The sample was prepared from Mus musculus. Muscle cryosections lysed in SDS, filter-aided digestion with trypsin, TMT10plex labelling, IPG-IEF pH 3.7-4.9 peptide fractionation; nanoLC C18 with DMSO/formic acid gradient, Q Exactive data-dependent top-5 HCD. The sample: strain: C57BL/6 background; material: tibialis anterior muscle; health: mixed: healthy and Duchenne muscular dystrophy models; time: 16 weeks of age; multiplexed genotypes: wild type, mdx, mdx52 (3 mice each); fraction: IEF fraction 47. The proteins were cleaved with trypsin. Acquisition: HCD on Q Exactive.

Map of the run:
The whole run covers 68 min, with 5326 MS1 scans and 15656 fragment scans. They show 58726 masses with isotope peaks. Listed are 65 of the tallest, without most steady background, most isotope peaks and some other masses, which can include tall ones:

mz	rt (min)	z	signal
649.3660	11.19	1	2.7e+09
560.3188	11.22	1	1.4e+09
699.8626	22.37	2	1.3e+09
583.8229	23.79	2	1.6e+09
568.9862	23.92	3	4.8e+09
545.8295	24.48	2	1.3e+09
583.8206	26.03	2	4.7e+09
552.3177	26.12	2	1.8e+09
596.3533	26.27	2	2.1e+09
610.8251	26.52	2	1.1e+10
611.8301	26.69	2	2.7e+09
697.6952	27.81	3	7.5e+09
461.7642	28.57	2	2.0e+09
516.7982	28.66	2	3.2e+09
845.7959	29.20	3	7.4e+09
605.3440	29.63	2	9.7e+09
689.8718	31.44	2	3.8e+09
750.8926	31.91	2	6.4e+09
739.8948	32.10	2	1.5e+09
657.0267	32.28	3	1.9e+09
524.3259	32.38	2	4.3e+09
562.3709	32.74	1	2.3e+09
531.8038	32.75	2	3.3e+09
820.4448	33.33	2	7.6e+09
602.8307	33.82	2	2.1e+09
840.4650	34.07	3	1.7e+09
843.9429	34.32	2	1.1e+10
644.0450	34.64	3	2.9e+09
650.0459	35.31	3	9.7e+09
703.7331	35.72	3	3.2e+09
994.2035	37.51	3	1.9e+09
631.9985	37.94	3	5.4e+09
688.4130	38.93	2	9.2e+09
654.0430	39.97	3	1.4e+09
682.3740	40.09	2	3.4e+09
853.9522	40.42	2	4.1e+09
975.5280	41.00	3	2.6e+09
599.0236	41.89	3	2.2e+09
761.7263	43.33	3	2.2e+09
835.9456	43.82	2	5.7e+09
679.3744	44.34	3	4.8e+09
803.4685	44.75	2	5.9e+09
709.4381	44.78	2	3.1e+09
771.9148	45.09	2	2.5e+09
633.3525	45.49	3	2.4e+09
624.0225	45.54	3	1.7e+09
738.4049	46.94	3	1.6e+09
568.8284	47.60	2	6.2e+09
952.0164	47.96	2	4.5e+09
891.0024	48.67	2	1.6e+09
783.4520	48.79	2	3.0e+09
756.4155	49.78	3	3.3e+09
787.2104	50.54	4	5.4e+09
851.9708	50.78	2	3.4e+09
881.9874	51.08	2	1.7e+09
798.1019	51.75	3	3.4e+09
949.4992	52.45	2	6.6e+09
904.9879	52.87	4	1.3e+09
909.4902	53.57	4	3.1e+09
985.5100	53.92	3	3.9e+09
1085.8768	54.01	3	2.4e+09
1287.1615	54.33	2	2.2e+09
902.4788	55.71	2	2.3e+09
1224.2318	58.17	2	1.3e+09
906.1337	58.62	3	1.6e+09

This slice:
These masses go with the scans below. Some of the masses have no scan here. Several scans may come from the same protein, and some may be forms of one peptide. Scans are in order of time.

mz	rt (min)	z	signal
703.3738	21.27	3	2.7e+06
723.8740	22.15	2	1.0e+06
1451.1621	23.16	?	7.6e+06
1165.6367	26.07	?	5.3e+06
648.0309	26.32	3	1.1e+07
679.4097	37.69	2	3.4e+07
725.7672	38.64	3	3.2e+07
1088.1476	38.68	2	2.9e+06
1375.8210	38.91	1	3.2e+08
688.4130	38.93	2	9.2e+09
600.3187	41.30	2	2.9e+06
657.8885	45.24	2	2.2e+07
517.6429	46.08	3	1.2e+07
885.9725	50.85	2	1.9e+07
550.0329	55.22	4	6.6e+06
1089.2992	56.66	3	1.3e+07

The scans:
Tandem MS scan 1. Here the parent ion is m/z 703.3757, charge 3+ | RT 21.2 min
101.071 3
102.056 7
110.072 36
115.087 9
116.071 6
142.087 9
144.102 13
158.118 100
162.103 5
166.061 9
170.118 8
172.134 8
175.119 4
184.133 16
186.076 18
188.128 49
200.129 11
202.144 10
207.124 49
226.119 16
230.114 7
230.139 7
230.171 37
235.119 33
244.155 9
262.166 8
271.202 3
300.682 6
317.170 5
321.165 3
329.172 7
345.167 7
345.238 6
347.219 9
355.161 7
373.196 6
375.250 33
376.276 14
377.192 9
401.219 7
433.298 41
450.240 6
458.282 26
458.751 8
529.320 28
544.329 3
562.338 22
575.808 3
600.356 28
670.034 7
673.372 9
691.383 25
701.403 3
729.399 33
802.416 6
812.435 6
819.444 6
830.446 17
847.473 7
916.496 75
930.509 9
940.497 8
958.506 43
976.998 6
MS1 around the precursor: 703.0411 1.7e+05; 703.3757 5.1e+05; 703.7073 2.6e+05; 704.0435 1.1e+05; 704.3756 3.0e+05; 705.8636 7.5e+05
Labelled peaks:
ion	m/z
Q immonium	101.071
E immonium	102.056
H immonium	110.072
internal PH-CO	207.124
internal QP	226.119
internal TQ	230.114
cleaved tag	230.171
internal PH	235.119
b(3)++	300.682
internal PQE	355.161
y(1)	376.276
y(5)-H2O++	401.219
y(2)	433.298
y(6)-NH3++	450.240
b(1)	458.282
y(6)++	458.751
b(2)	529.320
y(3)-H2O	544.329
y(3)	562.338
y(8)++	575.808
b(3)	600.356
y(4)-H2O	673.372
y(4)	691.383
a(4)	701.403
b(4)	729.399
y(5)-NH3	802.416
b(5)-H2O	812.435
y(5)	819.444
b(5)	830.446
y(6)	916.496
a(6)	930.509
b(6)-H2O	940.497
b(6)	958.506
Possible identities:
1. [TMT6plex]-K[Succinyl]AAETQPHPQEEGK[TMT6plex] | 90%

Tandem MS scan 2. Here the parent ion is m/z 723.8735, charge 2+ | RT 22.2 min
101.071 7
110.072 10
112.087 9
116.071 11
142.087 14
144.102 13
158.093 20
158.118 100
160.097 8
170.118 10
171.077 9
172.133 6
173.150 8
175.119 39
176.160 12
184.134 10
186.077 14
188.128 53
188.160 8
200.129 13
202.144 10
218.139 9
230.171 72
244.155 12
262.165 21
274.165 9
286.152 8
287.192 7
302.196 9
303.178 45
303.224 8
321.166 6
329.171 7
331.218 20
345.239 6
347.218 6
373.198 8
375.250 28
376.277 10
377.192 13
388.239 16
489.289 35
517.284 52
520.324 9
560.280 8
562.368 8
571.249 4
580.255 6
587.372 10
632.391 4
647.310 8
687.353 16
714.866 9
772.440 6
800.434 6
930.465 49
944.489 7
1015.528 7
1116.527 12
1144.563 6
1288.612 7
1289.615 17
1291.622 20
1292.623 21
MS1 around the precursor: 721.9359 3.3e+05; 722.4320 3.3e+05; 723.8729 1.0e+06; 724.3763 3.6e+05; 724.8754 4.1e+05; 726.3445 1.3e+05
Labelled peaks:
ion	m/z
R-NH3 immonium	112.087
y(1)-NH3	158.093
y(1)	175.119
cleaved tag	230.171
y(3)-NH3	286.152
y(3)	303.178
a(1)	303.224
b(1)	331.218
b(2)	388.239
a(3)	489.289
b(3)	517.284
y(6)	560.280
y(7)	647.310
b(5)	687.353
precursor-H2O++	714.866
a(6)	772.440
b(6)	800.434
y(10)	930.465
b(8)	944.489
b(9)	1015.528
y(12)	1116.527
b(10)	1144.563
Possible identities:
1. [TMT6plex]-TGEP[Oxidation]GLSGAEGAR | 75%

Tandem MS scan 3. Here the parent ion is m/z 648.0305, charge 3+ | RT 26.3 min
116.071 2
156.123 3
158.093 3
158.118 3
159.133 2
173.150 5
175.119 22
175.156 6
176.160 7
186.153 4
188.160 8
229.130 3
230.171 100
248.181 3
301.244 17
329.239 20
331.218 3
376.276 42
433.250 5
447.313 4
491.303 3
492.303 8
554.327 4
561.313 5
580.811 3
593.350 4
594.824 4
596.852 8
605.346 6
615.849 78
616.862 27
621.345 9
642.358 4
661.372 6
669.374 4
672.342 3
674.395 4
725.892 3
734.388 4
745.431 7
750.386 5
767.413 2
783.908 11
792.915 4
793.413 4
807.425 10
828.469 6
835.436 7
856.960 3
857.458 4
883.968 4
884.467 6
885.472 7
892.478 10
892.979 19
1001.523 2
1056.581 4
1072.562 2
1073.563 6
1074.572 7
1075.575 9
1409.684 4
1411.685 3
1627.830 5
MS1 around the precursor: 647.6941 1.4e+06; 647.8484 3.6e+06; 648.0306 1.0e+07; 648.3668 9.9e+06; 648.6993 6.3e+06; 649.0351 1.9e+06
Labelled peaks:
ion	m/z
cleaved tag	230.171
a(1)	301.244
b(1)	329.239
y(1)	376.276
y(2)	491.303
b(2)	492.303
b(5)++	554.327
a(3)	593.350
y(6)++	596.852
y(3)	605.346
b(3)	621.345
precursor-NH3+++	642.358
y(7)++	661.372
b(7)++	669.374
y(8)++	725.892
y(4)	734.388
b(4)	750.386
b(9)++	783.908
y(9)++	807.425
y(5)	835.436
Possible identities:
1. [TMT6plex]-VYEEK[TMT6plex]TENDK[TMT6plex] | 99%

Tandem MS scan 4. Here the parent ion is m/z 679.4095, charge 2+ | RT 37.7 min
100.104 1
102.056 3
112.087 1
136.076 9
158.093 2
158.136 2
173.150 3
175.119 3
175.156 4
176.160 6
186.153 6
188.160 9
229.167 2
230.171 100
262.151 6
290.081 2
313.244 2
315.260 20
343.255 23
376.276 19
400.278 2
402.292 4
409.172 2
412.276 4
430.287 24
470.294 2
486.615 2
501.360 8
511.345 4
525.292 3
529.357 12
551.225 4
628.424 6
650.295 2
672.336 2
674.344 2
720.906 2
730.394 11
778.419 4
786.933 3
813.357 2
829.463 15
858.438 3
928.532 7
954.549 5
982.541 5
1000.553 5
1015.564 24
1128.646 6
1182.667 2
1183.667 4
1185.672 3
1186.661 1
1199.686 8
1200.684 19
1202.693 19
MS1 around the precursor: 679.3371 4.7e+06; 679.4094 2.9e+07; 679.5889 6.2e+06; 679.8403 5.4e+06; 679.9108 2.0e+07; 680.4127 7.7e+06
Labelled peaks:
ion	m/z
E immonium	102.056
cleaved tag	230.171
a(1)	315.260
b(1)	343.255
y(1)	376.276
a(2)	402.292
b(2)-H2O	412.276
b(2)	430.287
a(3)	501.360
b(3)-H2O	511.345
b(3)	529.357
b(4)	628.424
y(4)	730.394
y(5)	829.463
y(6)	928.532
a(7)	954.549
b(7)	982.541
y(7)	1015.564
Possible identities:
1. [TMT6plex]-LSVVD[Dehydrated]QEK[TMT6plex] | 80%
2. [TMT6plex]-LSVVDQE[Dehydrated]K[TMT6plex] | 5%
Same sequence; the site is what is uncertain.

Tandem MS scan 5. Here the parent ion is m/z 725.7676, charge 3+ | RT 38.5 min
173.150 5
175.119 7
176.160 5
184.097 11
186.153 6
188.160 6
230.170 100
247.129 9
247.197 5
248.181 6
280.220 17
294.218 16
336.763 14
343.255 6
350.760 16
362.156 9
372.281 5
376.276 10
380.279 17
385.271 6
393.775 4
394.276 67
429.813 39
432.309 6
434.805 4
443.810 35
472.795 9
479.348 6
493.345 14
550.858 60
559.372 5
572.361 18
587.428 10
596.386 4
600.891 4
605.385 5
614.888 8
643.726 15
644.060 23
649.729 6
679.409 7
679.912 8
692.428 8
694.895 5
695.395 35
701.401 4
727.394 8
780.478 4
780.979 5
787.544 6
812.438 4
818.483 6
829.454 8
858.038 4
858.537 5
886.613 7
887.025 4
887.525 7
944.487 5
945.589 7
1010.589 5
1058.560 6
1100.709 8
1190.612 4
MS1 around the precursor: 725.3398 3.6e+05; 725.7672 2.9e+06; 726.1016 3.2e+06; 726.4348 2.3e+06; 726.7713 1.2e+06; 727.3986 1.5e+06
Labelled peaks:
ion	m/z
cleaved tag	230.170
b(1)++	294.218
b(2)++	350.760
y(1)	376.276
b(3)-H2O++	385.271
b(3)++	394.276
b(4)-H2O++	434.805
b(4)++	443.810
b(5)++	493.345
b(6)++	550.858
y(3)-H2O	572.361
b(1)	587.428
b(7)++	614.888
b(8)++	679.409
b(8)++ M+1	679.912
b(3)	787.544
y(4)	818.483
b(4)	886.613
y(6)-NH3	1058.560
b(6)	1100.709
y(7)	1190.612
Possible identities:
1. [TMT6plex]-K[TMT6plex]LSVVDQEK[Succinyl]VDK[TMT6plex] | 90%

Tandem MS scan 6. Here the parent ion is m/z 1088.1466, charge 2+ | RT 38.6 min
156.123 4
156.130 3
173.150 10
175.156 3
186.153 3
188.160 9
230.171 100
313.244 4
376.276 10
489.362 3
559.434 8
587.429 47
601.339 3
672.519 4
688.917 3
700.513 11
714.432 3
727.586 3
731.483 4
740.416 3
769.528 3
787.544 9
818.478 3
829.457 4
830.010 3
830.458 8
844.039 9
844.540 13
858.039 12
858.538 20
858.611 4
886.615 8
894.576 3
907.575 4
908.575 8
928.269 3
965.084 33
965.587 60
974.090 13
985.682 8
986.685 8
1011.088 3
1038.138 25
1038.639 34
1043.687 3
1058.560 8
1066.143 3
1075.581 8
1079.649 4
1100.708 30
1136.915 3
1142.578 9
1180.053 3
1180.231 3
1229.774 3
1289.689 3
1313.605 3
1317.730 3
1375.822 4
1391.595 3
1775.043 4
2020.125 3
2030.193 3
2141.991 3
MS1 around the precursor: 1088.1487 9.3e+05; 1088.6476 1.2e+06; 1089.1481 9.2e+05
Same neutral mass as scan 5, at another charge and at about the same time. Recurring here: that scan's b(1), b(3), b(4), b(6), y(1) and y(4).
Labelled peaks:
ion	m/z
cleaved tag	230.171
y(1)	376.276
a(1)	559.434
b(1)	587.429
a(2)	672.519
b(2)	700.513
b(3)-H2O	769.528
b(3)	787.544
y(4)	818.478
b(4)	886.615
b(5)	985.682
b(5) M+1	986.685
y(6)-NH3	1058.560
y(6)	1075.581
b(6)	1100.708
y(8)	1289.689
Possible identities:
1. [TMT6plex]-K[TMT6plex]LSVVDQEK[Succinyl]VDK[TMT6plex] | 90%

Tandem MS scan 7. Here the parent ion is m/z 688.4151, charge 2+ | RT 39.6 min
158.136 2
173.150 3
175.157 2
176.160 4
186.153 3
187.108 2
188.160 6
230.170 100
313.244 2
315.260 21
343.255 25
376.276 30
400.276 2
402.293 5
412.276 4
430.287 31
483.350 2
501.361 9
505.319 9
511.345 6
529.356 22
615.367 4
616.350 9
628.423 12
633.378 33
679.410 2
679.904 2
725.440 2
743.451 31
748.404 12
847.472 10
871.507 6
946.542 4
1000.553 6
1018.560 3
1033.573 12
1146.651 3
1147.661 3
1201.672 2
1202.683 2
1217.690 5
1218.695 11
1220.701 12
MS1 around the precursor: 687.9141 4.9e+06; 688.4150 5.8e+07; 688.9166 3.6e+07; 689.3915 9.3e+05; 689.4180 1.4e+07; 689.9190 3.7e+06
Labelled peaks:
ion	m/z
internal SV	187.108
cleaved tag	230.170
a(1)	315.260
b(1)	343.255
y(1)	376.276
a(2)	402.293
b(2)-H2O	412.276
b(2)	430.287
a(3)	501.361
y(2)	505.319
b(3)-H2O	511.345
b(3)	529.356
y(3)-H2O	615.367
y(3)-NH3	616.350
b(4)	628.423
y(3)	633.378
precursor-H2O++	679.410
precursor-NH3++	679.904
b(5)-H2O	725.440
b(5)	743.451
y(4)	748.404
y(5)	847.472
b(6)	871.507
y(6)	946.542
b(7)	1000.553
y(7)	1033.573
Possible identities:
1. [TMT6plex]-LSVVDQEK[TMT6plex] | 99%

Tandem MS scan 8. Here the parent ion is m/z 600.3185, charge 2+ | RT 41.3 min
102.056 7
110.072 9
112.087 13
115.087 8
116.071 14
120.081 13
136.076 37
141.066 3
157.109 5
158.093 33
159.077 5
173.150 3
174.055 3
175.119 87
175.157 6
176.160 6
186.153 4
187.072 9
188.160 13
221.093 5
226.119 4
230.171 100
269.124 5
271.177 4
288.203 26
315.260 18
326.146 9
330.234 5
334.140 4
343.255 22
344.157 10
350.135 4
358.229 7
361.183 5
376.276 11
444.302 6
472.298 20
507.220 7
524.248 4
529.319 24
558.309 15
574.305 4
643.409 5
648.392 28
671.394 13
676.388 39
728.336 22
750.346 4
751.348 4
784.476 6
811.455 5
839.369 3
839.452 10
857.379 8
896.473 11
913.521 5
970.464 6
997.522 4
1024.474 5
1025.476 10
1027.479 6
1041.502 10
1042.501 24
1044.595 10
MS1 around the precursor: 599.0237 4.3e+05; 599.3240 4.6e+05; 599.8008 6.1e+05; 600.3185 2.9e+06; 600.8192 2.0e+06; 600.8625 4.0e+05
Labelled peaks:
ion	m/z
E immonium	102.056
R-NH3 immonium	112.087
F immonium	120.081
Y immonium	136.076
y(1)-H2O	157.109
y(1)-NH3	158.093
internal EG-CO	159.077
y(1)	175.119
internal EG	187.072
internal YG	221.093
cleaved tag	230.171
a(1)	315.260
internal EGF	334.140
b(1)	343.255
y(3)-NH3	344.157
internal YGE	350.135
y(3)	361.183
a(2)	444.302
b(2)	472.298
y(4)-NH3	507.220
y(4)	524.248
b(3)	529.319
a(4)	648.392
b(4)	676.388
y(6)	728.336
a(5)	811.455
y(7)-H2O	839.369
b(5)	839.452
y(7)	857.379
b(6)	896.473
Possible identities:
1. [TMT6plex]-LEGFYGER | 99%

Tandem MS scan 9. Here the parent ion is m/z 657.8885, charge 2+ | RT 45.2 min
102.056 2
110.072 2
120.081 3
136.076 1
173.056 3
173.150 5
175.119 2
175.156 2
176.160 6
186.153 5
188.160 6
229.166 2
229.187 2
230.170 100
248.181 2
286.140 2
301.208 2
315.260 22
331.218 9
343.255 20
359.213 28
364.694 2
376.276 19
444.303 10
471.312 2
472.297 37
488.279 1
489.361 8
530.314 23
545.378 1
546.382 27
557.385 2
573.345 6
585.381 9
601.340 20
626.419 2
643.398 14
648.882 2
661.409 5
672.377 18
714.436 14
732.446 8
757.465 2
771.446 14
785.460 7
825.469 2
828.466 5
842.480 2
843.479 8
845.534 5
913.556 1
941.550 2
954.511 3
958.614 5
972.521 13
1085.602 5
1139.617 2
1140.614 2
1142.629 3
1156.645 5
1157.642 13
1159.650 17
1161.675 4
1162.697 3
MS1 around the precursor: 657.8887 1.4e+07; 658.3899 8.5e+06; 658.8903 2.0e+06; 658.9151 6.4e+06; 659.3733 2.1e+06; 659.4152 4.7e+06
Labelled peaks:
ion	m/z
E immonium	102.056
cleaved tag	230.170
a(1)	315.260
b(1)	343.255
y(1)	376.276
a(2)	444.303
b(2)	472.297
y(3)	530.314
a(3)	573.345
b(3)	601.340
y(4)	643.398
precursor-H2O++	648.882
b(4)	672.377
y(5)	714.436
a(5)	757.465
b(5)	785.460
y(6)-H2O	825.469
b(6)	842.480
y(6)	843.479
y(7)-H2O	954.511
y(7)	972.521
Possible identities:
1. [TMT6plex]-IEEALGD[Dehydrated]K[TMT6plex] | 90%

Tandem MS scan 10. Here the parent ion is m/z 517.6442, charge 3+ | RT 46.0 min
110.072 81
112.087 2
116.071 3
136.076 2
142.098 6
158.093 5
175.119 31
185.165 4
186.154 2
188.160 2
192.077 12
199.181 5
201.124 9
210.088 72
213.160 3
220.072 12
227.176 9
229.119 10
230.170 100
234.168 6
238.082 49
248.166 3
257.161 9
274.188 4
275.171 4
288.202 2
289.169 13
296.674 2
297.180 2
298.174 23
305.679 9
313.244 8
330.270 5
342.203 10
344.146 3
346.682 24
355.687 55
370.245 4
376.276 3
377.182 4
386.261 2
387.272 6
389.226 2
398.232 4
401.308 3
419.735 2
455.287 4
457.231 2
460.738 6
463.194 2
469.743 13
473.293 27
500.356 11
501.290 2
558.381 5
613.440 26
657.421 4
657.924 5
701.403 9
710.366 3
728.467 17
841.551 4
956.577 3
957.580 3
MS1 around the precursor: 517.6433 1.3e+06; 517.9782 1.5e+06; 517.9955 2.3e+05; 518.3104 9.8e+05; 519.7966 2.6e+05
Labelled peaks:
ion	m/z
H immonium	110.072
R-NH3 immonium	112.087
y(1)-NH3	158.093
y(1)	175.119
internal IV-CO	185.165
internal IL-CO	199.181
internal DI-CO	201.124
internal IV	213.160
internal IL	227.176
internal DI	229.119
cleaved tag	230.170
y(2)-NH3	257.161
y(2)	274.188
b(2)-H2O++	289.169
b(2)++	298.174
internal IDI	342.203
internal K[Succinyl]D	344.146
b(3)-H2O++	346.682
b(3)++	355.687
y(3)-NH3	370.245
y(3)	387.272
internal IDIL	455.287
internal K[Succinyl]DI	457.231
b(5)-H2O++	460.738
b(5)++	469.743
y(4)	500.356
y(5)	613.440
b(3)	710.366
y(6)	728.467
y(7)	841.551
y(8)	956.577
y(8) M+1	957.580
Possible identities:
1. [TMT6plex]-HK[Succinyl]DIDILIVR | 85%

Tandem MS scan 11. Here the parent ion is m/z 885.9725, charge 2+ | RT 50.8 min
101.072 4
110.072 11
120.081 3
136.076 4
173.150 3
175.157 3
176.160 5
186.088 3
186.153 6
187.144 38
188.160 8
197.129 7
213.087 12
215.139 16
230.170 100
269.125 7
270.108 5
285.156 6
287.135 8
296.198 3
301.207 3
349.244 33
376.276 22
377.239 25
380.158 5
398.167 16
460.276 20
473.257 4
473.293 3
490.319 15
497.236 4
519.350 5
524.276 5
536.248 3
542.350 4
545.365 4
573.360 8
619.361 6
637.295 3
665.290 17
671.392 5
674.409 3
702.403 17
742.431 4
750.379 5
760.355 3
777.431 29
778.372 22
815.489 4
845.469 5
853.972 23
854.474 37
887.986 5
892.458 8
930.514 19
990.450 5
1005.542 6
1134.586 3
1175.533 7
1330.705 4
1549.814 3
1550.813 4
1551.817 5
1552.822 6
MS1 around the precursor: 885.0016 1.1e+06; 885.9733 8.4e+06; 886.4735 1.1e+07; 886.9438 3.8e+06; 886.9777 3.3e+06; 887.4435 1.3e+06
Labelled peaks:
ion	m/z
F immonium	120.081
cleaved tag	230.170
a(1)	349.244
y(1)	376.276
b(1)	377.239
b(2)-CH4SO	460.276
y(2)-NH3	473.293
y(2)	490.319
b(2)	524.276
b(3)-CH4SO	573.360
y(3)	619.361
y(4)-H2O	702.403
y(5)	777.431
b(5)-CH4SO	815.489
precursor-CH4SO++	853.972
precursor-CH4SO++ M+1	854.474
y(6)	892.458
b(6)-CH4SO	930.514
y(7)	1005.542
y(8)	1134.586
y(10)-CH4SO	1330.705
Possible identities:
1. [TMT6plex]-FM[Oxidation]IELDGTENK[TMT6plex] | 99%

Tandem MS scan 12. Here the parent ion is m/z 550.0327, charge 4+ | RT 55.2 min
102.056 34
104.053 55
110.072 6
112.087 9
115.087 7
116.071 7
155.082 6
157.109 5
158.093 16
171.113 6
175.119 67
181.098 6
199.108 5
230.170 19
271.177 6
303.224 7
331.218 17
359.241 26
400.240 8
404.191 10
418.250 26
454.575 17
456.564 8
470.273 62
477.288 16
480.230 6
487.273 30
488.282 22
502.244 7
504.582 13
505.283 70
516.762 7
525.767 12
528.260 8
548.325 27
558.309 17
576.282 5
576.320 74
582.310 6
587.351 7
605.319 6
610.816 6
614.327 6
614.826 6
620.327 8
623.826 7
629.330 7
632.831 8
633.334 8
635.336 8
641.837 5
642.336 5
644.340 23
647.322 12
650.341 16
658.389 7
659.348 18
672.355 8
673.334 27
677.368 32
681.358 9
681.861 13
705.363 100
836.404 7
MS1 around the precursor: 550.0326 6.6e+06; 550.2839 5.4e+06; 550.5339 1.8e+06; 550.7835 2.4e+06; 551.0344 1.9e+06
Labelled peaks: no ion series assigned
Possible identities: unassigned

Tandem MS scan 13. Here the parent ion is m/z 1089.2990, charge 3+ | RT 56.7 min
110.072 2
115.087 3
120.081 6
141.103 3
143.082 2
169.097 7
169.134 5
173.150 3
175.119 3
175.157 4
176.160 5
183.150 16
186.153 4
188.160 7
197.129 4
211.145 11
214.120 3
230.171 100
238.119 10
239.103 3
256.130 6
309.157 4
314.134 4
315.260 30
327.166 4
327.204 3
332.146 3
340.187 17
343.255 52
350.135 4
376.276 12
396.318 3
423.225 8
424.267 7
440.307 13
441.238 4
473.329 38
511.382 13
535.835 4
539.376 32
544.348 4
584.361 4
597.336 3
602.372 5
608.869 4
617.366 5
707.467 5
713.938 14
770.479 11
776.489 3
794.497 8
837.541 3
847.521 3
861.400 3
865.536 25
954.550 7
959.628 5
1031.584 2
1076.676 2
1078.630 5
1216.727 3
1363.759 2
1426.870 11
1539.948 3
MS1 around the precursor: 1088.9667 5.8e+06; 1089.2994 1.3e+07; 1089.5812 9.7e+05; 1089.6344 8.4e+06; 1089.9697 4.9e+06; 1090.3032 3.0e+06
Labelled peaks:
ion	m/z
F immonium	120.081
internal PA-CO	141.103
internal PA	169.097
internal PV-CO	169.134
internal PL-CO	183.150
internal PV	197.129
internal PL	211.145
cleaved tag	230.171
internal PAS-H2O	238.119
internal PAS	256.130
a(1)	315.260
internal PASA	327.166
internal PLE	340.187
b(1)	343.255
internal SFD	350.135
y(1)	376.276
b(2)	440.307
internal PLET	441.238
y(2)	473.329
a(3)	511.382
y(5)-NH3++	535.835
b(3)	539.376
y(5)++	544.348
y(3)-H2O	584.361
y(3)	602.372
y(6)++	608.869
b(5)	707.467
y(8)++	713.938
y(9)++	770.479
b(6)-H2O	776.489
b(6)	794.497
a(7)	837.541
b(7)-H2O	847.521
b(7)	865.536
internal PIEQK[TMT6plex]E	954.550
y(4)	959.628
y(6)	1216.727
y(21)++	1363.759
y(8)	1426.870
y(9)	1539.948
Possible identities:
1. [TMT6plex]-LPVPASAPLETASFDLPIEQK[TMT6plex]EPK[TMT6plex] selected as M+1 | 99%

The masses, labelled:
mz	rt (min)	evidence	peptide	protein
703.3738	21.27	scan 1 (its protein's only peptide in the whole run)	[TMT6plex]-K[Succinyl]AAETQPHPQEEGK[TMT6plex]	Cmya5 (rests on one peptide)
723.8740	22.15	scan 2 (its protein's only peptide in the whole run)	[TMT6plex]-TGEP[Oxidation]GLSGAEGAR (uncertain)	Col22a1, if the peptide is right (rests on one peptide)
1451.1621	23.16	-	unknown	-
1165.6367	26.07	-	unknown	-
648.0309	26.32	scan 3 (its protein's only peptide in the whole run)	[TMT6plex]-VYEEK[TMT6plex]TENDK[TMT6plex]	Mtres1 (rests on one peptide)
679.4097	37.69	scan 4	[TMT6plex]-LSVVD[Dehydrated]QEK[TMT6plex] (site uncertain)	Eno3
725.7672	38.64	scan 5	[TMT6plex]-K[TMT6plex]LSVVDQEK[Succinyl]VDK[TMT6plex]	Eno3
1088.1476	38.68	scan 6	[TMT6plex]-K[TMT6plex]LSVVDQEK[Succinyl]VDK[TMT6plex]	Eno3
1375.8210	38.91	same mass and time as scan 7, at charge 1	[TMT6plex]-LSVVDQEK[TMT6plex]	Eno3
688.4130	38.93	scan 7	[TMT6plex]-LSVVDQEK[TMT6plex]	Eno3
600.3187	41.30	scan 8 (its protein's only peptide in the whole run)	[TMT6plex]-LEGFYGER	Dock7 (rests on one peptide)
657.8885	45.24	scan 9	[TMT6plex]-IEEALGD[Dehydrated]K[TMT6plex]	Eno3
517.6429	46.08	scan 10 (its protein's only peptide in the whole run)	[TMT6plex]-HK[Succinyl]DIDILIVR	Idh3g (rests on one peptide)
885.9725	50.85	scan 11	[TMT6plex]-FM[Oxidation]IELDGTENK[TMT6plex]	Eno3
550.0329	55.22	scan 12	unknown	-
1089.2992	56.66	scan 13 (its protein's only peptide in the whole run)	[TMT6plex]-LPVPASAPLETASFDLPIEQK[TMT6plex]EPK[TMT6plex] selected as M+1	Cmya5 (rests on one peptide)

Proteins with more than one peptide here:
- Scans 1 and 13: 2 peptides of Cardiomyopathy-associated protein 5 (Cmya5, Q70KF4). These scans cover residues 1743-1766 and 2385-2398 of its 3739 residues.
- Scans 4, 5, 6, 7, 9 and 11: 4 peptides of Beta-enolase (Eno3, P21550). These scans cover residues 81-103 and 413-420 of its 434 residues.